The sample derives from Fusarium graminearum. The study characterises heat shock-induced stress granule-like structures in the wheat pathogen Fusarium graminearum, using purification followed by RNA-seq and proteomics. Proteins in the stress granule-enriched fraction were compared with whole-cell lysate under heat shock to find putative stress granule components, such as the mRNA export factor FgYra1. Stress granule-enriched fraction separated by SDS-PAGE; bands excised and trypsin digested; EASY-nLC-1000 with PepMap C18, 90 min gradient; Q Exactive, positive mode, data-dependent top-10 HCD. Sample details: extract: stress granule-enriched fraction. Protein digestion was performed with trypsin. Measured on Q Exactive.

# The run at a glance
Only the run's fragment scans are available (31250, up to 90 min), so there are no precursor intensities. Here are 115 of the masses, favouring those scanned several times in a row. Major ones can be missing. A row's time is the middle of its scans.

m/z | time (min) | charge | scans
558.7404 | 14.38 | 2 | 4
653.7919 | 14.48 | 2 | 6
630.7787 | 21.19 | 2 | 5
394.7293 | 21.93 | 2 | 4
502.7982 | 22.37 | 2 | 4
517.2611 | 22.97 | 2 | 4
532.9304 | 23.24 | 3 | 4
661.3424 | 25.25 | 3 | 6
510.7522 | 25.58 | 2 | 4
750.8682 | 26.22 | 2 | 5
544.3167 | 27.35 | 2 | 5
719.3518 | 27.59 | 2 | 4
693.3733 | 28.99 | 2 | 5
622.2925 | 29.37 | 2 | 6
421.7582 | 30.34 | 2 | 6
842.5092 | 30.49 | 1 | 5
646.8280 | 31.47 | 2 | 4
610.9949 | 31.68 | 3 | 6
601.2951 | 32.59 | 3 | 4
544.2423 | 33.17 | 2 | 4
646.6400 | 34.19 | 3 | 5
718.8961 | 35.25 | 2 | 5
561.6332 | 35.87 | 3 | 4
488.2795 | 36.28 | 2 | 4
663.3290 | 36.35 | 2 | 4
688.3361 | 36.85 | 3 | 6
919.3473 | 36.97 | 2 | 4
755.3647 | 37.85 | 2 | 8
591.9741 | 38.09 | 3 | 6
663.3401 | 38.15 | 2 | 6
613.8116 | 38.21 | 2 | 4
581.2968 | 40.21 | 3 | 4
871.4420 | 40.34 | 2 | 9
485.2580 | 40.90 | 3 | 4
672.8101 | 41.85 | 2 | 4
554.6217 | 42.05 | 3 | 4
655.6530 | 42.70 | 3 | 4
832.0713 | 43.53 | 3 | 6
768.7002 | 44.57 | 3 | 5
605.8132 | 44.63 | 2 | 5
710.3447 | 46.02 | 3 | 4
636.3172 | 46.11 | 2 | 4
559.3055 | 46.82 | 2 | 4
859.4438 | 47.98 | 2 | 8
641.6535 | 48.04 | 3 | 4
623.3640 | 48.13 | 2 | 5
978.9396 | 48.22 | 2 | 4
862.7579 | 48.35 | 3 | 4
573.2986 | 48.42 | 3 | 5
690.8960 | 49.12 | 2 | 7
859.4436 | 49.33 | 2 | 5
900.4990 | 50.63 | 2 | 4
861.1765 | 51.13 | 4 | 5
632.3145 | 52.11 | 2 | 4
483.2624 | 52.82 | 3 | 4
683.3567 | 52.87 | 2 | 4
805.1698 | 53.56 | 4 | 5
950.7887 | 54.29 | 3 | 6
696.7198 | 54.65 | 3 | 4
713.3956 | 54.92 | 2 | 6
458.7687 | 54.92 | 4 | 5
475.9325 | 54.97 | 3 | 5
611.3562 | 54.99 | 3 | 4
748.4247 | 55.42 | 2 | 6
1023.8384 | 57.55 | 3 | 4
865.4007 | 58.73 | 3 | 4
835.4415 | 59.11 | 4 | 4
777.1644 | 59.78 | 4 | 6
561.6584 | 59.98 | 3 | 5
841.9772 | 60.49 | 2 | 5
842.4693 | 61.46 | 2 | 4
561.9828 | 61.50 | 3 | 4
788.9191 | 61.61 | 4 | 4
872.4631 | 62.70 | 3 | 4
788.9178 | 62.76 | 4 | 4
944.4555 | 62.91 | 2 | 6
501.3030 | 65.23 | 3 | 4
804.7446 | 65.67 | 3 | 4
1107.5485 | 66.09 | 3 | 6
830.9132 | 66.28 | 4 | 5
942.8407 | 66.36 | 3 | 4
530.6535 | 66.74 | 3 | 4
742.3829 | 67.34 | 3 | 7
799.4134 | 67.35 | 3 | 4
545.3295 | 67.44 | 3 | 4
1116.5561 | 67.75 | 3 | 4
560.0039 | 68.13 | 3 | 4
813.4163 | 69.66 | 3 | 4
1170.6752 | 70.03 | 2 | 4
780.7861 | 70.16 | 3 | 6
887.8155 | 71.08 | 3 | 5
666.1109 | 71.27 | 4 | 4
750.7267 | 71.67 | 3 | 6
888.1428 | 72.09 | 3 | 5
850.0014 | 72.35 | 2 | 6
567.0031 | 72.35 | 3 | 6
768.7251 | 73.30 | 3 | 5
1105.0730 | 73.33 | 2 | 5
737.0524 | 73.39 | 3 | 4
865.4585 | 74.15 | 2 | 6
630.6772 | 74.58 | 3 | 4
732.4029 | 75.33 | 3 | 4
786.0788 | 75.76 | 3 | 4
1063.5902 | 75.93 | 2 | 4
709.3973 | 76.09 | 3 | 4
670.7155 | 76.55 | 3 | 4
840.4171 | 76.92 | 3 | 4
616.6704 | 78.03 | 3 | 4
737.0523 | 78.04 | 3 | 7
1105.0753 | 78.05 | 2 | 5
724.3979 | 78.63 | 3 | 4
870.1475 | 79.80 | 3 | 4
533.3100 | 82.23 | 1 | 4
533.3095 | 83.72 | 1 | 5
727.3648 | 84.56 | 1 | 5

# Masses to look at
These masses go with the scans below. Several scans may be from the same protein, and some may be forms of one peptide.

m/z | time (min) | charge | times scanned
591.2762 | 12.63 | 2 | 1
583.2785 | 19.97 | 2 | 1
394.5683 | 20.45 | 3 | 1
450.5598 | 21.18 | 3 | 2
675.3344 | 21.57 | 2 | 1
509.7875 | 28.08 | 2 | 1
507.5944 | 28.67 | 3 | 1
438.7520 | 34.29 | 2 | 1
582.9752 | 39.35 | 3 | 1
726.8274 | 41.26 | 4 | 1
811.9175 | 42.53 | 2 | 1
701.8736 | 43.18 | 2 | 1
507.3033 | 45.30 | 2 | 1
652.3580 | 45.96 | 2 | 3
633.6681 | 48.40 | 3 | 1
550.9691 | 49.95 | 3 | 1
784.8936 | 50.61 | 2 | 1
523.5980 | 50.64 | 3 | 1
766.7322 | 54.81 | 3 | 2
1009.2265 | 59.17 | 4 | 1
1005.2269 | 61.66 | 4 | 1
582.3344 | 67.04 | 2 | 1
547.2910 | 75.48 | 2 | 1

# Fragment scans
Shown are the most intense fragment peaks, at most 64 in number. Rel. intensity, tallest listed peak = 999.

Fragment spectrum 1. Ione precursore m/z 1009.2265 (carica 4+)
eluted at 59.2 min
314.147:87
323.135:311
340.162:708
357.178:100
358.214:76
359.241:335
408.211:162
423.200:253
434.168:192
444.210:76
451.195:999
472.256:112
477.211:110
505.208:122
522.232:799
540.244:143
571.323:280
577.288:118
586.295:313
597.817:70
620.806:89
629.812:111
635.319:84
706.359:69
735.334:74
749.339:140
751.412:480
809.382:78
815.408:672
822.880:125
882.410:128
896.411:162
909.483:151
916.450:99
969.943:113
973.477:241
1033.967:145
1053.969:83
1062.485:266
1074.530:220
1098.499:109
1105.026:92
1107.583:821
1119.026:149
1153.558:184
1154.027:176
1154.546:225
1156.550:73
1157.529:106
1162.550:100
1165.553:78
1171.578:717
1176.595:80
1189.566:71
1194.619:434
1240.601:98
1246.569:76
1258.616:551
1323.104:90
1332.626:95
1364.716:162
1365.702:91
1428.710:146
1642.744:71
Candidate peptides:
1. EPNQAPIFNYASMAHNNHFFFQGISPTGTPM[+15.9949]PDALR, highly likely
Source protein: Manganese/iron superoxide dismutase C-terminal domain-containing protein (FUG_LOCUS426011, A0A2H3HBB1, Gibberella zeae)
Fragment assignments:
m/z 314.147: int(NQA)
m/z 323.135: b3-H2O
m/z 340.162: int(PNQ)
m/z 357.178: int(PTGT)
m/z 358.214: int(PIF)
m/z 359.241: y3
m/z 408.211: y7++
m/z 423.200: int(FFQ)
m/z 451.195: b4-H2O
m/z 472.256: int(PIFN)
m/z 522.232: b5-H2O
m/z 540.244: b5
m/z 571.323: y5
m/z 577.288: y11-H2O++
m/z 586.295: y11++
m/z 620.806: y12-H2O++
m/z 629.812: y12++
m/z 635.319: int(PIFNY)
m/z 706.359: y14-NH3++
m/z 751.412: y7-CH4SO
m/z 815.408: y7
m/z 909.483: y9-CH4SO
m/z 916.450: y8
m/z 973.477: y9
m/z 1074.530: y10
m/z 1107.583: y11-CH4SO
m/z 1153.558: y11-H2O
m/z 1154.546: y11-NH3
m/z 1156.550: b10-H2O
m/z 1157.529: b10-NH3
m/z 1165.553: y31+++
m/z 1171.578: y11
m/z 1194.619: y12-CH4SO
m/z 1240.601: y12-H2O
m/z 1258.616: y12
m/z 1323.104: b23-H2O++
m/z 1332.626: b12
m/z 1364.716: y14-CH4SO
m/z 1428.710: y14
m/z 1642.744: y29++

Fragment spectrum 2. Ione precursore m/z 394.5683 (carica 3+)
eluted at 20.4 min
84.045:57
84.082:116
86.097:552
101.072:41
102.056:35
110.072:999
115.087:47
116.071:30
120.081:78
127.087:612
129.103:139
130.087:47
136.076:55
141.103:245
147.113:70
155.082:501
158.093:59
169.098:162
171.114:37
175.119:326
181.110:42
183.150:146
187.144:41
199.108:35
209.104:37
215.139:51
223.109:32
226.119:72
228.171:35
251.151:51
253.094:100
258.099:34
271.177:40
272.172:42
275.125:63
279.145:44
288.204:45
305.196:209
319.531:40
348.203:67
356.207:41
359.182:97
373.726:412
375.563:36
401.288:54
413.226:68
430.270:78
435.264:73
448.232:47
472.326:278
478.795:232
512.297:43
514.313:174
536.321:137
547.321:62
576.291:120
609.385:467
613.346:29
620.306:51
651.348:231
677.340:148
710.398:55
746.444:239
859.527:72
Candidate peptides:
1. GPAPIHHAILR, almost certain
Source protein: methionyl-tRNA formyltransferase (FUG_LOCUS35152, A0A2H3FFU9, Gibberella zeae)
Fragment assignments:
m/z 86.097: immonium L/I
m/z 110.072: immonium H
m/z 127.087: a2
m/z 141.103: int(PA-CO)
m/z 155.082: b2
m/z 158.093: y1-NH3
m/z 169.098: int(PA)
m/z 175.119: y1
m/z 181.110: int(HA-CO)
m/z 209.104: int(HA)
m/z 226.119: b3
m/z 251.151: int(IH)
m/z 271.177: y2-NH3
m/z 275.125: int(HH)
m/z 288.204: y2
m/z 305.196: y5++
m/z 319.531: y8+++
m/z 348.203: int(PIH)
m/z 373.726: y6++
m/z 375.563: y10+++
m/z 401.288: y3
m/z 430.270: y7++
m/z 472.326: y4
m/z 478.795: y8++
m/z 514.313: y9++
m/z 609.385: y5
m/z 746.444: y6
m/z 859.527: y7
Likely also present: TPATVPTVTHR/3 at m/z 393.89, with b2 199.108, y3 413.226, y4 512.297, y5 613.346, y6 710.398

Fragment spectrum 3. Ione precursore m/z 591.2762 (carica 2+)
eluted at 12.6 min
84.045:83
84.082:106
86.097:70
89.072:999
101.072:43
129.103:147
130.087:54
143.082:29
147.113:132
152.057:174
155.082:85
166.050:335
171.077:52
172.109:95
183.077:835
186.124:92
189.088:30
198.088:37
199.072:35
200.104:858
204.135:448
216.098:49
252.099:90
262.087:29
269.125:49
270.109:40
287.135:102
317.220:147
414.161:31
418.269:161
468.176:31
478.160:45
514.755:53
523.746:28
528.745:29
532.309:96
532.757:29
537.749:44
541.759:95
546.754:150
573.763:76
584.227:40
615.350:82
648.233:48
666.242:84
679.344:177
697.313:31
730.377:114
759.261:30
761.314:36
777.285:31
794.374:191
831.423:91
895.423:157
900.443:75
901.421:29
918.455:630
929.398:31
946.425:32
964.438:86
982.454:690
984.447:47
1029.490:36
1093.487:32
Candidate peptides:
1. AQSTDM[+15.9949]NTLGK, almost certain
Source protein: Manganese/iron superoxide dismutase C-terminal domain-containing protein (FUG_LOCUS426011, A0A2H3HBB1, Gibberella zeae)
Fragment assignments:
m/z 84.045: immonium Q-NH3
m/z 84.082: immonium K-NH3
m/z 86.097: immonium L/I
m/z 101.072: immonium Q
m/z 129.103: y1-H2O
m/z 130.087: y1-NH3
m/z 147.113: y1
m/z 171.077: int(ST-H2O)
m/z 172.109: a2
m/z 183.077: b2-NH3
m/z 186.124: y2-H2O
m/z 189.088: int(ST)
m/z 198.088: int(QS-H2O)
m/z 200.104: b2
m/z 204.135: y2
m/z 216.098: int(QS)
m/z 262.087: int(M[+15.9949]N)
m/z 269.125: b3-H2O
m/z 270.109: b3-NH3
m/z 287.135: b3
m/z 317.220: y3
m/z 418.269: y4
m/z 478.160: int(TDM[+15.9949]N)
m/z 532.309: y5
m/z 546.754: y10-H2O++
m/z 615.350: y6-CH4SO
m/z 679.344: y6
m/z 730.377: y7-CH4SO
m/z 794.374: y7
m/z 831.423: y8-CH4SO
m/z 895.423: y8
m/z 918.455: y9-CH4SO
m/z 964.438: y9-H2O
m/z 982.454: y9
m/z 1093.487: y10-NH3

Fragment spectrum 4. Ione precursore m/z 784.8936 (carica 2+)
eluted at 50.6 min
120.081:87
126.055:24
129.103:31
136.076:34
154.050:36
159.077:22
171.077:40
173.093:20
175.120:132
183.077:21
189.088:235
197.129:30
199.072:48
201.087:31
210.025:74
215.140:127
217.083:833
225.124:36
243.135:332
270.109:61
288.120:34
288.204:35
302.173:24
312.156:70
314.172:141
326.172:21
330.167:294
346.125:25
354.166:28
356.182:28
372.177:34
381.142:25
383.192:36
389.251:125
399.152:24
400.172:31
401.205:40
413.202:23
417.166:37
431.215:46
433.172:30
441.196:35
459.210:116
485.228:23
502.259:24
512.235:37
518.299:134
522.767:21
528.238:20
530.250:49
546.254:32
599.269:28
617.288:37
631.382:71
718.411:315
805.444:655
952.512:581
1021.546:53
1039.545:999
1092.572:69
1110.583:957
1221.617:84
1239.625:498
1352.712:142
Candidate peptides:
1. SELEASFSSIETLR, almost certain
Source protein: Manganese/iron superoxide dismutase C-terminal domain-containing protein (FUG_LOCUS426011, A0A2H3HBB1, Gibberella zeae)
Fragment assignments:
m/z 120.081: immonium F
m/z 159.077: int(AS)
m/z 173.093: int(EA-CO)
m/z 175.120: y1
m/z 183.077: int(EA-H2O)
m/z 189.088: a2
m/z 197.129: int(TL-H2O)
m/z 199.072: b2-H2O
m/z 201.087: int(EA)
m/z 215.140: int(TL)
m/z 217.083: b2
m/z 225.124: int(EL-H2O)
m/z 243.135: int(EL)
m/z 270.109: int(EAS-H2O)
m/z 288.120: int(EAS)
m/z 288.204: y2
m/z 302.173: a3
m/z 312.156: b3-H2O
m/z 314.172: int(LEA)
m/z 330.167: b3
m/z 354.166: int(ELE-H2O)
m/z 372.177: int(ELE)
m/z 389.251: y3
m/z 401.205: int(LEAS)
m/z 431.215: a4
m/z 441.196: b4-H2O
m/z 459.210: b4
m/z 512.235: b5-H2O
m/z 518.299: y4
m/z 530.250: b5
m/z 599.269: b6-H2O
m/z 631.382: y5
m/z 718.411: y6
m/z 805.444: y7
m/z 952.512: y8
m/z 1039.545: y9
m/z 1092.572: y10-H2O
m/z 1110.583: y10
m/z 1221.617: y11-H2O
m/z 1239.625: y11
m/z 1352.712: y12

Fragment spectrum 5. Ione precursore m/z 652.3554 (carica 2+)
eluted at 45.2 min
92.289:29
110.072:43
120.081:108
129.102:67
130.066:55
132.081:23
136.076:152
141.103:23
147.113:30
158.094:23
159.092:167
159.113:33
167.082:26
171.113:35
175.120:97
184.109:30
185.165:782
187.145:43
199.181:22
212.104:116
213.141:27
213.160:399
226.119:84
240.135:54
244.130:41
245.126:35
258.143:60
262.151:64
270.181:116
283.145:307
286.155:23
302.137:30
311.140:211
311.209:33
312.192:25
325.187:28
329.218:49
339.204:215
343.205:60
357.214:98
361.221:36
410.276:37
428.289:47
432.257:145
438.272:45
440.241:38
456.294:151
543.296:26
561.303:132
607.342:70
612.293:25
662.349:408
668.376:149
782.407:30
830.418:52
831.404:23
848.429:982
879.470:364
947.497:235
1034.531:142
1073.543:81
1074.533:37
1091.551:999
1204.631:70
Candidate peptides:
1. VLGSVWTEAVSR, almost certain
Source protein: methionyl-tRNA formyltransferase (FUG_LOCUS35152, A0A2H3FFU9, Gibberella zeae)
Fragment assignments:
m/z 158.094: y1-NH3
m/z 159.092: immonium W
m/z 171.113: int(LG)
m/z 175.120: y1
m/z 185.165: a2
m/z 213.160: b2
m/z 226.119: int(GSV-H2O)
m/z 240.135: int(LGS-H2O)
m/z 244.130: int(GSV)
m/z 245.126: y2-NH3
m/z 258.143: int(LGS)
m/z 262.151: y2
m/z 270.181: b3
m/z 286.155: int(VW)
m/z 302.137: int(TEA)
m/z 329.218: a4
m/z 339.204: b4-H2O
m/z 357.214: b4
m/z 361.221: y3
m/z 432.257: y4
m/z 438.272: b5-H2O
m/z 543.296: y5-H2O
m/z 561.303: y5
m/z 662.349: y6
m/z 830.418: y7-H2O
m/z 831.404: y7-NH3
m/z 848.429: y7
m/z 947.497: y8
m/z 1034.531: y9
m/z 1073.543: y10-H2O
m/z 1074.533: y10-NH3
m/z 1091.551: y10
m/z 1204.631: y11

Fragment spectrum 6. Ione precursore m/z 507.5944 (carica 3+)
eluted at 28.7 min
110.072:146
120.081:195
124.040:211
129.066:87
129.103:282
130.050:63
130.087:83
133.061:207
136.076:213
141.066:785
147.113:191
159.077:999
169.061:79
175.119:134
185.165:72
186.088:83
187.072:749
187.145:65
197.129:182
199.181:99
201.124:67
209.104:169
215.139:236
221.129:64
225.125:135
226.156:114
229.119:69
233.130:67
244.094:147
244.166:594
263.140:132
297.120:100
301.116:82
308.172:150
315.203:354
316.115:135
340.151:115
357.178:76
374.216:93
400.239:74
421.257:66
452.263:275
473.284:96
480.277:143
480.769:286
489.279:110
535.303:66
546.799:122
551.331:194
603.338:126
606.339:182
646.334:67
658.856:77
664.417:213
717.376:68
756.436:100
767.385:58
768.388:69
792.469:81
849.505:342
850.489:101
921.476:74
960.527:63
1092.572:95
Candidate peptides:
1. GEELDQGQLVHAPK, almost certain
Source protein: methionyl-tRNA formyltransferase (FUG_LOCUS35152, A0A2H3FFU9, Gibberella zeae)
Fragment assignments:
m/z 110.072: immonium H
m/z 129.103: y1-H2O
m/z 130.087: y1-NH3
m/z 147.113: y1
m/z 159.077: a2
m/z 169.061: b2-H2O
m/z 186.088: int(QG)
m/z 187.072: b2
m/z 201.124: int(LD-CO)
m/z 209.104: int(HA)
m/z 226.156: y2-H2O
m/z 229.119: int(LD)
m/z 244.094: int(DQ)
m/z 244.166: y2
m/z 301.116: int(DQG)
m/z 308.172: int(VHA)
m/z 315.203: y3
m/z 316.115: b3
m/z 357.178: int(LDQ)
m/z 421.257: int(LVHA)
m/z 452.263: y4
m/z 480.769: y9-NH3++
m/z 489.279: y9++
m/z 546.799: y10++
m/z 551.331: y5
m/z 603.338: y11++
m/z 658.856: y12-H2O++
m/z 664.417: y6
m/z 792.469: y7
m/z 849.505: y8
m/z 960.527: y9-NH3
m/z 1092.572: y10

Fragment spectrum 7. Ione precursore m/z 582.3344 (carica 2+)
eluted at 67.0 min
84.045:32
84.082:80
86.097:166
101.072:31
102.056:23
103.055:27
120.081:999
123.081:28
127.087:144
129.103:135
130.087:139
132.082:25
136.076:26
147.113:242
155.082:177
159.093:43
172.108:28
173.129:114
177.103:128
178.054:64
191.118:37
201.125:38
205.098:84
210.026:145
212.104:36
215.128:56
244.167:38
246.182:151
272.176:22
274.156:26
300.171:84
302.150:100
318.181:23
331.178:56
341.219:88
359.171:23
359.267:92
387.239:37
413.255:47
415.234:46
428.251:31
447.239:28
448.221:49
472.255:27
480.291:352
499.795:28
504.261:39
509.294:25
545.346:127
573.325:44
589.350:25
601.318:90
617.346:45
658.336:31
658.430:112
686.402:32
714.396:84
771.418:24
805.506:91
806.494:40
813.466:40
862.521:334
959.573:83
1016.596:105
Candidate peptides:
1. FGPGFLWLVK, almost certain
Source protein: Manganese/iron superoxide dismutase C-terminal domain-containing protein (FUG_LOCUS426011, A0A2H3HBB1, Gibberella zeae)
Fragment assignments:
m/z 84.082: immonium K-NH3
m/z 86.097: immonium L/I
m/z 120.081: immonium F
m/z 127.087: int(GP-CO)
m/z 129.103: y1-H2O
m/z 130.087: y1-NH3
m/z 147.113: y1
m/z 155.082: int(GP)
m/z 159.093: immonium W
m/z 177.103: a2
m/z 205.098: b2
m/z 212.104: int(GPG)
m/z 246.182: y2
m/z 272.176: int(LW-CO)
m/z 274.156: a3
m/z 300.171: int(LW)
m/z 302.150: b3
m/z 318.181: int(GFL)
m/z 331.178: a4
m/z 359.171: b4
m/z 359.267: y3
m/z 413.255: int(LWL)
m/z 415.234: int(PGFL)
m/z 447.239: int(FLW)
m/z 480.291: y8++
m/z 504.261: int(GFLW)
m/z 545.346: y4
m/z 573.325: parent-H2O++
m/z 601.318: b6-H2O
m/z 658.430: y5
m/z 714.396: int(PGFLWL)
m/z 805.506: y6
m/z 862.521: y7
m/z 959.573: y8
m/z 1016.596: y9

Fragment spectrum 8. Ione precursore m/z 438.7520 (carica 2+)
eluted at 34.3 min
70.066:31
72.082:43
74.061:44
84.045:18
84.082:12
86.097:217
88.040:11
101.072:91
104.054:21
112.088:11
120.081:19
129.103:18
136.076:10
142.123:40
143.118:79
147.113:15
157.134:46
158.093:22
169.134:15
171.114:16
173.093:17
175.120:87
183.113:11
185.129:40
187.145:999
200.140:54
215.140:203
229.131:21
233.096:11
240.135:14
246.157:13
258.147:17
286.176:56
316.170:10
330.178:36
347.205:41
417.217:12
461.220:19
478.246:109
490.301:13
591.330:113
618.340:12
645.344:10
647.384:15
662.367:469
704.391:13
Candidate peptides:
1. TIALMTAR, almost certain
Source protein: Manganese/iron superoxide dismutase C-terminal domain-containing protein (FUG_LOCUS426011, A0A2H3HBB1, Gibberella zeae)
Fragment assignments:
m/z 74.061: a1
m/z 86.097: immonium L/I
m/z 104.054: immonium M
m/z 112.088: immonium R-NH3
m/z 157.134: int(IA-CO)
m/z 158.093: y1-NH3
m/z 173.093: int(TA)
m/z 175.120: y1
m/z 185.129: int(IA)
m/z 187.145: a2
m/z 215.140: b2
m/z 229.131: y2-NH3
m/z 233.096: int(MT)
m/z 246.157: y2
m/z 286.176: b3
m/z 316.170: int(ALM)
m/z 330.178: y3-NH3
m/z 347.205: y3
m/z 417.217: int(ALMT)
m/z 461.220: y4-NH3
m/z 478.246: y4
m/z 591.330: y5
m/z 645.344: y6-NH3
m/z 662.367: y6

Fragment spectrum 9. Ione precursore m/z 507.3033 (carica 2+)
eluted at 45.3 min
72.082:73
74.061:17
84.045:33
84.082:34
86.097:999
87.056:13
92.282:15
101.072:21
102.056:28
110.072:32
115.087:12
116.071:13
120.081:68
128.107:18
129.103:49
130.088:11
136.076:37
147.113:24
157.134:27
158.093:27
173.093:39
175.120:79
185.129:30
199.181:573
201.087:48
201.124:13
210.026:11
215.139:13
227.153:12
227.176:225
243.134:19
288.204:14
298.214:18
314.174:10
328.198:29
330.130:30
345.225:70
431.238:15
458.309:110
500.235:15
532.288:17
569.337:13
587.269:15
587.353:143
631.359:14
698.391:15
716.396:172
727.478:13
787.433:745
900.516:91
Candidate peptides:
1. LLAEELGLR, almost certain
Source protein: methionyl-tRNA formyltransferase (FUG_LOCUS35152, A0A2H3FFU9, Gibberella zeae)
Fragment assignments:
m/z 84.045: immonium E-H2O
m/z 86.097: immonium L/I
m/z 102.056: immonium E
m/z 157.134: int(LA-CO)
m/z 158.093: y1-NH3
m/z 173.093: int(AE-CO)
m/z 175.120: y1
m/z 185.129: int(LA)
m/z 199.181: a2
m/z 201.087: int(AE)
m/z 215.139: int(EL-CO)
m/z 227.176: b2
m/z 243.134: int(EL)
m/z 288.204: y2
m/z 298.214: b3
m/z 314.174: int(LAE)
m/z 328.198: y3-NH3
m/z 330.130: int(AEE)
m/z 345.225: y3
m/z 458.309: y4
m/z 569.337: y5-H2O
m/z 587.353: y5
m/z 698.391: y6-H2O
m/z 716.396: y6
m/z 787.433: y7
m/z 900.516: y8

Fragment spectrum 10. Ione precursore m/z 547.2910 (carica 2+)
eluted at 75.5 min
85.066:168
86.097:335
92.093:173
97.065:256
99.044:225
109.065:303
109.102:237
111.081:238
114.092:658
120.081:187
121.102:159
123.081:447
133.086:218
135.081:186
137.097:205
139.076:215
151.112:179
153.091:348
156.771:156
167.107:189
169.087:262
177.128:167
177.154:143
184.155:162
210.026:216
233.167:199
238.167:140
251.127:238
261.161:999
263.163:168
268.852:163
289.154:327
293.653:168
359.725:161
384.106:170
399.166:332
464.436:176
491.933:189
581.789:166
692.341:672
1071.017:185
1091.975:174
Candidate peptides: no confident match

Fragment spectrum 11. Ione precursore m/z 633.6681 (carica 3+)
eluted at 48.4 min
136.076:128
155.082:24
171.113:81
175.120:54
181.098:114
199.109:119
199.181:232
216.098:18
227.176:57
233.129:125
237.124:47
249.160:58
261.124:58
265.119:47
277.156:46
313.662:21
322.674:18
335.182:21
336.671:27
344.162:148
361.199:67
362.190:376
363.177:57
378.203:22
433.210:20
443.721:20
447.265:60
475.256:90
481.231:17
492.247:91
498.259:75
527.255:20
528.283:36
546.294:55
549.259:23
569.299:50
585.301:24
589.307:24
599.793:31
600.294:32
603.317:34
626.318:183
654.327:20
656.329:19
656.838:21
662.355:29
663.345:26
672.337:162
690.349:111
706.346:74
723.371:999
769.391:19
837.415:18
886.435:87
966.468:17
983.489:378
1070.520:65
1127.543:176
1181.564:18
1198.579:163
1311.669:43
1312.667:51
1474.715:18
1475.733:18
Candidate peptides:
1. LLPTYLAGSPYPGAHWR, almost certain
Source protein: Manganese/iron superoxide dismutase C-terminal domain-containing protein (FUG_LOCUS426011, A0A2H3HBB1, Gibberella zeae)
Fragment assignments:
m/z 136.076: immonium Y
m/z 155.082: int(PG)
m/z 171.113: int(PT-CO)
m/z 175.120: y1
m/z 181.098: int(PT-H2O)
m/z 199.109: int(PT)
m/z 199.181: a2
m/z 216.098: int(AGS)
m/z 227.176: b2
m/z 233.129: int(PY-CO)
m/z 237.124: int(TY-CO)
m/z 249.160: int(YL-CO)
m/z 261.124: int(PY)
m/z 265.119: int(TY)
m/z 277.156: int(YL)
m/z 313.662: y5++
m/z 361.199: y2
m/z 362.190: y6++
m/z 363.177: int(PGAH)
m/z 378.203: int(TYL)
m/z 443.721: y7++
m/z 475.256: int(LPTY)
m/z 481.231: y3-NH3
m/z 492.247: y8++
m/z 498.259: y3
m/z 527.255: y9-NH3++
m/z 546.294: int(PTYLA)
m/z 549.259: int(PGAHW)
m/z 569.299: y4
m/z 599.793: y11++
m/z 600.294: y11++ isotope
m/z 603.317: int(PTYLAG)
m/z 626.318: y5
m/z 656.329: y12++
m/z 706.346: y6-NH3
m/z 723.371: y6
m/z 886.435: y7
m/z 966.468: y8-NH3
m/z 983.489: y8
m/z 1070.520: y9
m/z 1127.543: y10
m/z 1198.579: y11
m/z 1311.669: y12
m/z 1312.667: y12 isotope
m/z 1474.715: y13

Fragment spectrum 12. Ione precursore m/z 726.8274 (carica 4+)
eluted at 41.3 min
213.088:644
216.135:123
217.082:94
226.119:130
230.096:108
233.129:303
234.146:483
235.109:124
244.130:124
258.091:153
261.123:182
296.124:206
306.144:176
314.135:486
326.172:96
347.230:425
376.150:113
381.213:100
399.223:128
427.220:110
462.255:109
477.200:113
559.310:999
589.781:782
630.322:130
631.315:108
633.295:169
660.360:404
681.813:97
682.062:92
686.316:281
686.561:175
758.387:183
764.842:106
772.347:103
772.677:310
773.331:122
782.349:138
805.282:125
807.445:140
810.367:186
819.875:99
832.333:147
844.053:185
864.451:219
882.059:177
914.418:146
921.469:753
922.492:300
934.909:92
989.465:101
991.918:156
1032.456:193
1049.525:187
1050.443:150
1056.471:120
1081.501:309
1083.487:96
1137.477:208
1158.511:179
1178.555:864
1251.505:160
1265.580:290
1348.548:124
Candidate peptides:
1. YPDTIGFKDDDEDKSPC[+57.0215]GGFTPDLSK, almost certain
Source protein: Copper acquisition factor BIM1-like domain-containing protein (FG06564.1, A0A098DWK1, Gibberella zeae)
Fragment assignments:
m/z 213.088: int(PD)
m/z 216.135: y2-H2O
m/z 217.082: int(DT)
m/z 230.096: int(PC[+57.0215]-CO)
m/z 233.129: a2
m/z 234.146: y2
m/z 244.130: int(KD)
m/z 258.091: int(PC[+57.0215])
m/z 261.123: b2
m/z 296.124: int(PDT-H2O)
m/z 306.144: int(GFT)
m/z 314.135: int(PDT)
m/z 326.172: int(PDL)
m/z 347.230: y3
m/z 376.150: b3
m/z 427.220: int(PDTI)
m/z 462.255: y4
m/z 477.200: b4
m/z 559.310: y5
m/z 589.781: y11++
m/z 633.295: y12++
m/z 660.360: y6
m/z 772.347: y21+++
m/z 810.367: y15-H2O++
m/z 864.451: y8
m/z 882.059: y24+++
m/z 914.418: y25+++
m/z 921.469: y9
m/z 991.918: y18++
m/z 1081.501: y10
m/z 1178.555: y11
m/z 1265.580: y12

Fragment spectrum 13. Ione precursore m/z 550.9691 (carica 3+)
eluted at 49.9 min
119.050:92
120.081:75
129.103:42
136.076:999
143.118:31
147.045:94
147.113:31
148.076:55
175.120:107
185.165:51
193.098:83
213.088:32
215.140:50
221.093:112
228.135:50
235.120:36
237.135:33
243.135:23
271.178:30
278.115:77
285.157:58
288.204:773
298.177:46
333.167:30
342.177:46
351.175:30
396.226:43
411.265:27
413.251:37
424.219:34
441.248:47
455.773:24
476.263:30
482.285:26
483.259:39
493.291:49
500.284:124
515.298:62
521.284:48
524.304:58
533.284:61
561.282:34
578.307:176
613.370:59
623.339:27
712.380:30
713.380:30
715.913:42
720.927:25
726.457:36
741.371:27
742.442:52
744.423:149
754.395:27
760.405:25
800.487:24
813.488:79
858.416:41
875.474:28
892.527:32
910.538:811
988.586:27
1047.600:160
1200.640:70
Candidate peptides:
1. YGGLNVHPSLLPDLR, almost certain
Source protein: methionyl-tRNA formyltransferase (FUG_LOCUS35152, A0A2H3FFU9, Gibberella zeae)
Fragment assignments:
m/z 136.076: immonium Y
m/z 175.120: y1
m/z 193.098: a2
m/z 213.088: int(PD)
m/z 221.093: b2
m/z 228.135: int(LN)
m/z 235.120: int(HP)
m/z 237.135: int(VH)
m/z 271.178: y2-NH3
m/z 278.115: b3
m/z 285.157: int(GLN)
m/z 288.204: y2
m/z 298.177: int(PSL)
m/z 342.177: int(GGLN)
m/z 411.265: int(PSLL)
m/z 455.773: y8++
m/z 483.259: y4-NH3
m/z 500.284: y4
m/z 515.298: y9-H2O++
m/z 524.304: y9++
m/z 613.370: y5
m/z 623.339: int(PSLLPD)
m/z 713.380: a7
m/z 715.913: y13++
m/z 726.457: y6
m/z 741.371: b7
m/z 744.423: y14++
m/z 813.488: y7
m/z 892.527: y8-H2O
m/z 910.538: y8
m/z 1047.600: y9

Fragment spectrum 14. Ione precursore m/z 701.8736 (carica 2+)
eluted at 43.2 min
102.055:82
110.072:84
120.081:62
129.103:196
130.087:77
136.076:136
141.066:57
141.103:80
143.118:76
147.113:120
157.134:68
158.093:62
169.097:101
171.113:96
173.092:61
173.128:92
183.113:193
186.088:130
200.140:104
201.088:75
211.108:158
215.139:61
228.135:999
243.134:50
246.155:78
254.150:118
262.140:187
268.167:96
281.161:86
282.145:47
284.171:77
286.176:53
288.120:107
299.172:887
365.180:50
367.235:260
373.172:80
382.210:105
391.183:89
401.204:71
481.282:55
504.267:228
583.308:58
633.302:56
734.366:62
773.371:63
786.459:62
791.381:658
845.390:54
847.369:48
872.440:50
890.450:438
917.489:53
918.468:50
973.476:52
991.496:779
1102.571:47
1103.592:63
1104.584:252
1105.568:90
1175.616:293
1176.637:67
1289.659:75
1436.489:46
Candidate peptides:
1. LNALTVGTELEDK, almost certain
Source protein: Manganese/iron superoxide dismutase C-terminal domain-containing protein (FUG_LOCUS426011, A0A2H3HBB1, Gibberella zeae)
Fragment assignments:
m/z 102.055: immonium E
m/z 129.103: y1-H2O
m/z 130.087: y1-NH3
m/z 147.113: y1
m/z 158.093: int(NA-CO)
m/z 186.088: int(NA)
m/z 200.140: a2
m/z 211.108: b2-NH3
m/z 215.139: int(LT)
m/z 228.135: b2
m/z 243.134: int(EL)
m/z 262.140: y2
m/z 268.167: int(ALT-H2O)
m/z 281.161: b3-H2O
m/z 282.145: b3-NH3
m/z 286.176: int(ALT)
m/z 288.120: int(GTE)
m/z 299.172: b3
m/z 373.172: y3-H2O
m/z 391.183: y3
m/z 401.204: int(GTEL)
m/z 504.267: y4
m/z 773.371: y7-H2O
m/z 791.381: y7
m/z 872.440: y8-H2O
m/z 890.450: y8
m/z 973.476: y9-H2O
m/z 991.496: y9
m/z 1104.584: y10
m/z 1175.616: y11
m/z 1289.659: y12

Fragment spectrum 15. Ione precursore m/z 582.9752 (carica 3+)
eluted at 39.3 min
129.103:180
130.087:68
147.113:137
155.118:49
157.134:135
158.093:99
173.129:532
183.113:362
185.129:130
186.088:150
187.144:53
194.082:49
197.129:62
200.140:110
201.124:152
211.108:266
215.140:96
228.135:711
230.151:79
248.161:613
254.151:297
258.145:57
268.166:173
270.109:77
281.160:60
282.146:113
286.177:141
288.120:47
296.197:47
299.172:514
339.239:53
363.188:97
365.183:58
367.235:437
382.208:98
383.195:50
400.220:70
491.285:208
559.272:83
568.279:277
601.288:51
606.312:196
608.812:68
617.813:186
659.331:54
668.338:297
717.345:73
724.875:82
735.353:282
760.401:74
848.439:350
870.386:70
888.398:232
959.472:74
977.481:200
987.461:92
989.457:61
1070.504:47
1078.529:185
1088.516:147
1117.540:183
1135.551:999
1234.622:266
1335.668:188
Compared with scan 14, this peptide measures about 344.17 Da heavier. Shared peaks include that scan's b2, b3 and y1. Moved by the same mass: scan 14's y2 to 606.312 (y5 here), y3 to 735.353 (y6 here), y4 to 848.439 (y7 here), y7 to 1135.551 (y10 here), y8 to 1234.622 (y11 here).
Candidate peptides:
1. LNALTVGTELEDKDTK, almost certain
Source protein: Manganese/iron superoxide dismutase C-terminal domain-containing protein (FUG_LOCUS426011, A0A2H3HBB1, Gibberella zeae)
Fragment assignments:
m/z 129.103: y1-H2O
m/z 130.087: y1-NH3
m/z 147.113: y1
m/z 157.134: int(AL-CO)
m/z 158.093: int(NA-CO)
m/z 173.129: int(TV-CO)
m/z 183.113: int(TV-H2O)
m/z 185.129: int(AL)
m/z 186.088: int(NA)
m/z 187.144: int(LT-CO)
m/z 197.129: int(LT-H2O)
m/z 200.140: a2
m/z 201.124: int(TV)
m/z 211.108: b2-NH3
m/z 215.140: int(LT)
m/z 228.135: b2
m/z 230.151: y2-H2O
m/z 248.161: y2
m/z 258.145: int(TVG)
m/z 268.166: int(ALT-H2O)
m/z 270.109: int(GTE-H2O)
m/z 281.160: b3-H2O
m/z 282.146: b3-NH3
m/z 286.177: int(ALT)
m/z 288.120: int(GTE)
m/z 299.172: b3
m/z 363.188: y3
m/z 400.220: int(NALT)
m/z 491.285: y4
m/z 559.272: y10-H2O++
m/z 568.279: y10++
m/z 606.312: y5
m/z 608.812: y11-H2O++
m/z 617.813: y11++
m/z 659.331: y12-H2O++
m/z 668.338: y12++
m/z 717.345: y6-H2O
m/z 724.875: y13++
m/z 735.353: y6
m/z 760.401: y14++
m/z 848.439: y7
m/z 959.472: y8-H2O
m/z 977.481: y8
m/z 1078.529: y9
m/z 1117.540: y10-H2O
m/z 1135.551: y10
m/z 1234.622: y11
m/z 1335.668: y12

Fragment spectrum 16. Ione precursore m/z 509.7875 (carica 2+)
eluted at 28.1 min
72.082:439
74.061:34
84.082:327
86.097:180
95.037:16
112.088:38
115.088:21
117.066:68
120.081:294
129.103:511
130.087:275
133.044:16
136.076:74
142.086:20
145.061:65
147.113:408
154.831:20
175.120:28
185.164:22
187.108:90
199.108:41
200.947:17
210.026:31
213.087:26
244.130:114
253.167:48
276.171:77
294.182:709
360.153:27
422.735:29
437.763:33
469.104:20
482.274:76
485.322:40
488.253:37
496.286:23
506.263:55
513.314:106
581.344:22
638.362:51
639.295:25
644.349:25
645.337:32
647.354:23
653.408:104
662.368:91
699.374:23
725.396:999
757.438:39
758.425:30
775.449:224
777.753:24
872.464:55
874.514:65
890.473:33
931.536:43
Candidate peptides:
1. SGVLRPDFK, almost certain
Source protein: Manganese/iron superoxide dismutase C-terminal domain-containing protein (FUG_LOCUS426011, A0A2H3HBB1, Gibberella zeae)
Fragment assignments:
m/z 72.082: immonium V
m/z 84.082: immonium K-NH3
m/z 86.097: immonium L/I
m/z 112.088: immonium R-NH3
m/z 117.066: a2
m/z 120.081: immonium F
m/z 129.103: y1-H2O
m/z 130.087: y1-NH3
m/z 145.061: b2
m/z 147.113: y1
m/z 213.087: int(PD)
m/z 244.130: b3
m/z 276.171: y2-H2O
m/z 294.182: y2
m/z 437.763: y7++
m/z 482.274: int(LRPD)
m/z 485.322: a5
m/z 488.253: y4-H2O
m/z 496.286: b5-NH3
m/z 506.263: y4
m/z 513.314: b5
m/z 644.349: y5-H2O
m/z 645.337: y5-NH3
m/z 662.368: y5
m/z 725.396: b7
m/z 757.438: y6-H2O
m/z 758.425: y6-NH3
m/z 775.449: y6
m/z 872.464: b8
m/z 874.514: y7
m/z 931.536: y8

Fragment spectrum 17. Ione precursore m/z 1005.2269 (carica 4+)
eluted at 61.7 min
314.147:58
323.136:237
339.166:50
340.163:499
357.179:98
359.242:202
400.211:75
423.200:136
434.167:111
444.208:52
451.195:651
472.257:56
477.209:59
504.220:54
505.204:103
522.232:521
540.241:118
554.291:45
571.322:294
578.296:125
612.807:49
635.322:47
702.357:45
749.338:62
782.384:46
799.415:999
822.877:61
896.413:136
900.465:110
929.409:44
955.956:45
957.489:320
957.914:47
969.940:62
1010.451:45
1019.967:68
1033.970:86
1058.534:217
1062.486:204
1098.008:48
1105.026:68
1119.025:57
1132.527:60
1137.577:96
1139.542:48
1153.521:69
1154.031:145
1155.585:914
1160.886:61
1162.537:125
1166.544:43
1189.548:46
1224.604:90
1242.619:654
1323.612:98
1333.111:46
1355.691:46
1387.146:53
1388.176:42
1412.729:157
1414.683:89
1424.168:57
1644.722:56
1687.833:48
Relative to scan 1, this peptide measures about 16.00 Da lighter. Recurring here: that scan's b5, y3 and y5. Moved by the same mass, divided by the ion's charge: that scan's y7 to 799.415, y7++ to 400.211, y8 to 900.465, y9 to 957.489, y10 to 1058.534.
Candidate peptides:
1. EPNQAPIFNYASMAHNNHFFFQGISPTGTPMPDALR, highly likely
Source protein: Manganese/iron superoxide dismutase C-terminal domain-containing protein (FUG_LOCUS426011, A0A2H3HBB1, Gibberella zeae)
Fragment assignments:
m/z 314.147: int(NQA)
m/z 323.136: b3-H2O
m/z 340.163: int(PNQ)
m/z 357.179: int(PTGT)
m/z 359.242: y3
m/z 400.211: y7++
m/z 451.195: b4-H2O
m/z 472.257: int(PIFN)
m/z 522.232: b5-H2O
m/z 540.241: b5
m/z 554.291: y5-NH3
m/z 571.322: y5
m/z 578.296: y11++
m/z 612.807: y12-H2O++
m/z 635.322: int(PIFNY)
m/z 702.357: y6
m/z 782.384: y7-NH3
m/z 799.415: y7
m/z 900.465: y8
m/z 957.489: y9
m/z 1010.451: b18-NH3++
m/z 1058.534: y10
m/z 1137.577: y11-H2O
m/z 1155.585: y11
m/z 1224.604: y12-H2O
m/z 1242.619: y12
m/z 1355.691: y13
m/z 1387.146: y25++
m/z 1412.729: y14
m/z 1687.833: y16

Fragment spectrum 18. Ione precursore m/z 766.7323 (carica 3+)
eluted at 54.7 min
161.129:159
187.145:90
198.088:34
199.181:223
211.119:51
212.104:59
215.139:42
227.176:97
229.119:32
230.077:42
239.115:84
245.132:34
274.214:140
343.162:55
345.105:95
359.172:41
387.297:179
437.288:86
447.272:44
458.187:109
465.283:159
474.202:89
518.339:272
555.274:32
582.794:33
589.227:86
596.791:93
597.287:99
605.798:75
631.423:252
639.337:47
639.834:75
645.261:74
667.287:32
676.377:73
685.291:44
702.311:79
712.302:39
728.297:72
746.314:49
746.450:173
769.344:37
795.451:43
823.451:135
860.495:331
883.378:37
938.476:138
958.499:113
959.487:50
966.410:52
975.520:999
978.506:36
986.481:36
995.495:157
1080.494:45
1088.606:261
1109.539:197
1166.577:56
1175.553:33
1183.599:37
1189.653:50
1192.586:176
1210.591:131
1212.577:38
Candidate peptides: no peptide assigned

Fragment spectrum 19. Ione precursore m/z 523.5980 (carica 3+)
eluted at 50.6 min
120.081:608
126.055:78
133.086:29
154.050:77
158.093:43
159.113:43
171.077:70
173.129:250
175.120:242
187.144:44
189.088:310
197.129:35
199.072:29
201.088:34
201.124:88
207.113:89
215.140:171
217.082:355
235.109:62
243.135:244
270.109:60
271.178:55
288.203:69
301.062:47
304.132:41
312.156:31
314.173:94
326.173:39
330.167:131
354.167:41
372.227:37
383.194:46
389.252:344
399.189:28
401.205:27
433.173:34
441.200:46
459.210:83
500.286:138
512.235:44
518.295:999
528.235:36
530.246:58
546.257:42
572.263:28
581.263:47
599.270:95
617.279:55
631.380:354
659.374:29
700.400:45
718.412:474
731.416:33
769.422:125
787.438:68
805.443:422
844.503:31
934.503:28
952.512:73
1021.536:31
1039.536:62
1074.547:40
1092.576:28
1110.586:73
Same neutral mass as scan 4, in a different charge state and at about the same time. Recurring here: that scan's y3, y4, y5, y6, y7, y8, y9 and y10.
Candidate peptides:
1. SELEASFSSIETLR, almost certain
Source protein: Manganese/iron superoxide dismutase C-terminal domain-containing protein (FUG_LOCUS426011, A0A2H3HBB1, Gibberella zeae)
Fragment assignments:
m/z 120.081: immonium F
m/z 158.093: y1-NH3
m/z 173.129: int(SI-CO)
m/z 175.120: y1
m/z 187.144: int(TL-CO)
m/z 189.088: a2
m/z 197.129: int(TL-H2O)
m/z 199.072: b2-H2O
m/z 201.088: int(EA)
m/z 201.124: int(SI)
m/z 207.113: int(SF-CO)
m/z 215.140: int(TL)
m/z 217.082: b2
m/z 235.109: int(SF)
m/z 243.135: int(EL)
m/z 271.178: y2-NH3
m/z 288.203: y2
m/z 312.156: b3-H2O
m/z 314.173: int(LEA)
m/z 330.167: b3
m/z 372.227: y3-NH3
m/z 389.252: y3
m/z 401.205: int(LEAS)
m/z 441.200: b4-H2O
m/z 459.210: b4
m/z 500.286: y4-H2O
m/z 512.235: b5-H2O
m/z 518.295: y4
m/z 530.246: b5
m/z 599.270: b6-H2O
m/z 617.279: b6
m/z 631.380: y5
m/z 700.400: y6-H2O
m/z 718.412: y6
m/z 787.438: y7-H2O
m/z 805.443: y7
m/z 934.503: y8-H2O
m/z 952.512: y8
m/z 1021.536: y9-H2O
m/z 1039.536: y9
m/z 1092.576: y10-H2O
m/z 1110.586: y10

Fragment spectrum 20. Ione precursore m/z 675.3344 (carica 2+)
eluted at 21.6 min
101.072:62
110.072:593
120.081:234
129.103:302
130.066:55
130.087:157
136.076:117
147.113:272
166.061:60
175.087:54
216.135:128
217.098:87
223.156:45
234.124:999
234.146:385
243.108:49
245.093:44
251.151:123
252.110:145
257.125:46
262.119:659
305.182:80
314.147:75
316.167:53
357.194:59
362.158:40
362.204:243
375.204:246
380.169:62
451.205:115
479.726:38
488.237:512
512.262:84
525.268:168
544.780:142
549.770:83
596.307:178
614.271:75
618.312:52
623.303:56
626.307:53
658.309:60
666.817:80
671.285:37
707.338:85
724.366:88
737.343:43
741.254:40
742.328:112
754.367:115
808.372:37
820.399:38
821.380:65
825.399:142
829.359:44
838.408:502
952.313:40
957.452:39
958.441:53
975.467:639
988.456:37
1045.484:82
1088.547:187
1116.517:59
Candidate peptides:
1. NFIHNQAYGASK, almost certain
Source protein: Manganese/iron superoxide dismutase C-terminal domain-containing protein (FUG_LOCUS426011, A0A2H3HBB1, Gibberella zeae)
Fragment assignments:
m/z 101.072: immonium Q
m/z 110.072: immonium H
m/z 120.081: immonium F
m/z 129.103: y1-H2O
m/z 130.087: y1-NH3
m/z 136.076: immonium Y
m/z 147.113: y1
m/z 216.135: y2-H2O
m/z 223.156: int(IH-CO)
m/z 234.124: a2
m/z 234.146: y2
m/z 243.108: int(NQ)
m/z 245.093: b2-NH3
m/z 251.151: int(IH)
m/z 252.110: int(HN)
m/z 262.119: b2
m/z 305.182: y3
m/z 314.147: int(NQA)
m/z 357.194: b3-H2O
m/z 362.204: y4
m/z 375.204: b3
m/z 380.169: int(HNQ)
m/z 451.205: int(HNQA)
m/z 479.726: y9-NH3++
m/z 488.237: y9++
m/z 512.262: b4
m/z 525.268: y5
m/z 544.780: y10++
m/z 596.307: y6
m/z 618.312: y11++
m/z 626.307: b5
m/z 666.817: parent-NH3++
m/z 707.338: y7-NH3
m/z 724.366: y7
m/z 737.343: b6-NH3
m/z 754.367: b6
m/z 808.372: b7-NH3
m/z 820.399: y8-H2O
m/z 821.380: y8-NH3
m/z 825.399: b7
m/z 838.408: y8
m/z 957.452: y9-H2O
m/z 958.441: y9-NH3
m/z 975.467: y9
m/z 988.456: b8
m/z 1045.484: b9
m/z 1088.547: y10
m/z 1116.517: b10

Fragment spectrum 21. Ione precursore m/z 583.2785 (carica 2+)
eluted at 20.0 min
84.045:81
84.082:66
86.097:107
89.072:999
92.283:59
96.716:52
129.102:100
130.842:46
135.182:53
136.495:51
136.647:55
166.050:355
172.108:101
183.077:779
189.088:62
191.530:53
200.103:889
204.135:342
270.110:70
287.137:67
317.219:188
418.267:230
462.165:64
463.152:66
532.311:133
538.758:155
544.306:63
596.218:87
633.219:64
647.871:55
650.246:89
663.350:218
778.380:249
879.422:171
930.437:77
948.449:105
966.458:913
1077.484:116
Against scan 3, the neutral mass is about 16.00 Da lighter. The peaks in common include scan 3's b2, b3, y2, y3, y4 and y5. Shifted by that mass: that scan's y6 to 663.350, y7 to 778.380, y8 to 879.422, y9 to 966.458.
Candidate peptides:
1. AQSTDMNTLGK, almost certain
Source protein: Manganese/iron superoxide dismutase C-terminal domain-containing protein (FUG_LOCUS426011, A0A2H3HBB1, Gibberella zeae)
Fragment assignments:
m/z 84.045: immonium Q-NH3
m/z 84.082: immonium K-NH3
m/z 86.097: immonium L/I
m/z 129.102: y1-H2O
m/z 172.108: a2
m/z 183.077: b2-NH3
m/z 189.088: int(ST)
m/z 200.103: b2
m/z 204.135: y2
m/z 270.110: b3-NH3
m/z 287.137: b3
m/z 317.219: y3
m/z 418.267: y4
m/z 462.165: int(TDMN)
m/z 532.311: y5
m/z 538.758: y10-H2O++
m/z 663.350: y6
m/z 778.380: y7
m/z 879.422: y8
m/z 948.449: y9-H2O
m/z 966.458: y9
m/z 1077.484: y10-NH3

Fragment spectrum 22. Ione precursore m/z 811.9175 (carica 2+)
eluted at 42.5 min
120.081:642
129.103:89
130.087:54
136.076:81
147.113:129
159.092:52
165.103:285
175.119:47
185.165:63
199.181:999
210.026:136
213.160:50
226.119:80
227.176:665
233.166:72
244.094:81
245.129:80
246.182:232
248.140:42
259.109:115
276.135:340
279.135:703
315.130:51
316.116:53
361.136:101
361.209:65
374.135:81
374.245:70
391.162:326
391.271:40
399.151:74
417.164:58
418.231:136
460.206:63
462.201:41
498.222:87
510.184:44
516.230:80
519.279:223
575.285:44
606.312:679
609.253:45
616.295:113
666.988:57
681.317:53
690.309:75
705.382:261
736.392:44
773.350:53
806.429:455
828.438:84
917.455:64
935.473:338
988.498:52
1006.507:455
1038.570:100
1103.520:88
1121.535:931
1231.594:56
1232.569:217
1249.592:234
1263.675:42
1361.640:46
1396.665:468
Candidate peptides:
1. LIFQDAETVSTGDVK, almost certain
Source protein: methionyl-tRNA formyltransferase (FUG_LOCUS35152, A0A2H3FFU9, Gibberella zeae)
Fragment assignments:
m/z 120.081: immonium F
m/z 129.103: y1-H2O
m/z 130.087: y1-NH3
m/z 147.113: y1
m/z 199.181: a2
m/z 227.176: b2
m/z 244.094: int(QD)
m/z 246.182: y2
m/z 248.140: int(FQ-CO)
m/z 276.135: int(FQ)
m/z 315.130: int(QDA)
m/z 316.116: int(DAE)
m/z 361.136: int(STGD)
m/z 361.209: y3
m/z 374.245: b3
m/z 391.162: int(FQD)
m/z 417.164: int(DAET)
m/z 418.231: y4
m/z 462.201: int(FQDA)
m/z 519.279: y5
m/z 606.312: y6
m/z 616.295: y12-H2O++
m/z 705.382: y7
m/z 806.429: y8
m/z 917.455: y9-H2O
m/z 935.473: y9
m/z 988.498: y10-H2O
m/z 1006.507: y10
m/z 1103.520: y11-H2O
m/z 1121.535: y11
m/z 1231.594: y12-H2O
m/z 1232.569: y12-NH3
m/z 1249.592: y12
m/z 1396.665: y13

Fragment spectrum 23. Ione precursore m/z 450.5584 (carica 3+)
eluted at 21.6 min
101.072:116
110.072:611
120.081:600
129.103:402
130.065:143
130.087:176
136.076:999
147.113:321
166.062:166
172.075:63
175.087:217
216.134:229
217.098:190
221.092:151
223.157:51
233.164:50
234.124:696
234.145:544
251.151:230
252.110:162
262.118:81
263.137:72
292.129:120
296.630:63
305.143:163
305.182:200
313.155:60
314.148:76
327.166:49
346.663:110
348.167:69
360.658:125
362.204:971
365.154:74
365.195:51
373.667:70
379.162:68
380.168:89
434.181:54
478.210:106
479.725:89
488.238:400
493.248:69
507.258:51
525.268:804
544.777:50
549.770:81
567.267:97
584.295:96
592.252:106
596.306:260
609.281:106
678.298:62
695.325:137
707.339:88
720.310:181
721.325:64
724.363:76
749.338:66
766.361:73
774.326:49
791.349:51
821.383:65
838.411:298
The same neutral mass as scan 20, at another charge and at about the same time. Recurring here: scan 20's y3, y4, y5, y6, y7, y8, y9++ and y10++.
Candidate peptides:
1. NFIHNQAYGASK, almost certain
Source protein: Manganese/iron superoxide dismutase C-terminal domain-containing protein (FUG_LOCUS426011, A0A2H3HBB1, Gibberella zeae)
Fragment assignments:
m/z 101.072: immonium Q
m/z 110.072: immonium H
m/z 120.081: immonium F
m/z 129.103: y1-H2O
m/z 130.087: y1-NH3
m/z 136.076: immonium Y
m/z 147.113: y1
m/z 216.134: y2-H2O
m/z 221.092: int(YG)
m/z 223.157: int(IH-CO)
m/z 234.124: a2
m/z 234.145: y2
m/z 251.151: int(IH)
m/z 252.110: int(HN)
m/z 262.118: b2
m/z 263.137: y5++
m/z 292.129: int(AYG)
m/z 305.143: b5-NH3++
m/z 305.182: y3
m/z 314.148: int(NQA)
m/z 362.204: y4
m/z 365.195: int(IHN)
m/z 379.162: int(YGAS)
m/z 380.168: int(HNQ)
m/z 479.725: y9-NH3++
m/z 488.238: y9++
m/z 507.258: y5-H2O
m/z 525.268: y5
m/z 544.777: y10++
m/z 596.306: y6
m/z 609.281: b5-NH3
m/z 707.339: y7-NH3
m/z 724.363: y7
m/z 821.383: y8-NH3
m/z 838.411: y8

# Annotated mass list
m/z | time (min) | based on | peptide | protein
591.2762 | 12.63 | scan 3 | AQSTDM[+15.9949]NTLGK | Manganese/iron superoxide dismutase C-terminal domain-containing protein (A0A2H3HBB1)
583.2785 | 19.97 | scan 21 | AQSTDMNTLGK | Manganese/iron superoxide dismutase C-terminal domain-containing protein (A0A2H3HBB1)
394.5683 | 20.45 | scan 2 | GPAPIHHAILR | methionyl-tRNA formyltransferase (A0A2H3FFU9)
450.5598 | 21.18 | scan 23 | NFIHNQAYGASK | Manganese/iron superoxide dismutase C-terminal domain-containing protein (A0A2H3HBB1)
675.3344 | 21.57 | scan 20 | NFIHNQAYGASK | Manganese/iron superoxide dismutase C-terminal domain-containing protein (A0A2H3HBB1)
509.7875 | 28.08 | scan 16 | SGVLRPDFK | Manganese/iron superoxide dismutase C-terminal domain-containing protein (A0A2H3HBB1)
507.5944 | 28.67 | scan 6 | GEELDQGQLVHAPK | methionyl-tRNA formyltransferase (A0A2H3FFU9)
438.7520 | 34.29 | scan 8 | TIALMTAR | Manganese/iron superoxide dismutase C-terminal domain-containing protein (A0A2H3HBB1)
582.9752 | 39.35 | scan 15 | LNALTVGTELEDKDTK | Manganese/iron superoxide dismutase C-terminal domain-containing protein (A0A2H3HBB1)
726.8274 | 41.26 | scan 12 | YPDTIGFKDDDEDKSPC[+57.0215]GGFTPDLSK | Copper acquisition factor BIM1-like domain-containing protein (A0A098DWK1)
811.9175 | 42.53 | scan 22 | LIFQDAETVSTGDVK | methionyl-tRNA formyltransferase (A0A2H3FFU9)
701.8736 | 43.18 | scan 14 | LNALTVGTELEDK | Manganese/iron superoxide dismutase C-terminal domain-containing protein (A0A2H3HBB1)
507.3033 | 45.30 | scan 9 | LLAEELGLR | methionyl-tRNA formyltransferase (A0A2H3FFU9)
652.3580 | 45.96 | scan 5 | VLGSVWTEAVSR | methionyl-tRNA formyltransferase (A0A2H3FFU9)
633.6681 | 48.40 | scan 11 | LLPTYLAGSPYPGAHWR | Manganese/iron superoxide dismutase C-terminal domain-containing protein (A0A2H3HBB1)
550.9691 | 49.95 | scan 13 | YGGLNVHPSLLPDLR | methionyl-tRNA formyltransferase (A0A2H3FFU9)
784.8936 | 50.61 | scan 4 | SELEASFSSIETLR | Manganese/iron superoxide dismutase C-terminal domain-containing protein (A0A2H3HBB1)
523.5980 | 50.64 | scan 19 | SELEASFSSIETLR | Manganese/iron superoxide dismutase C-terminal domain-containing protein (A0A2H3HBB1)
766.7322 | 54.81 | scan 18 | unassigned | -
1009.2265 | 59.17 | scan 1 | EPNQAPIFNYASMAHNNHFFFQGISPTGTPM[+15.9949]PDALR | Manganese/iron superoxide dismutase C-terminal domain-containing protein (A0A2H3HBB1)
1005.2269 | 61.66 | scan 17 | EPNQAPIFNYASMAHNNHFFFQGISPTGTPMPDALR | Manganese/iron superoxide dismutase C-terminal domain-containing protein (A0A2H3HBB1)
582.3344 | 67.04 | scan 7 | FGPGFLWLVK | Manganese/iron superoxide dismutase C-terminal domain-containing protein (A0A2H3HBB1)
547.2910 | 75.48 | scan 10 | unassigned | -

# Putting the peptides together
- Scans 1, 3, 4, 7, 8, 11, 14, 15, 16, 17, 19, 20, 21 and 23: 10 peptides of Manganese/iron superoxide dismutase C-terminal domain-containing protein (FUG_LOCUS426011, A0A2H3HBB1, Gibberella zeae). These scans cover residues 65-138, 149-158, 166-193, 199-210 and 269-277 of its 279 residues.
- Scans 2, 5, 6, 9, 13 and 22: 6 peptides of methionyl-tRNA formyltransferase (FUG_LOCUS35152, A0A2H3FFU9, Gibberella zeae). These scans cover residues 91-99, 137-162, 236-249, 273-284 and 291-305 of its 368 residues.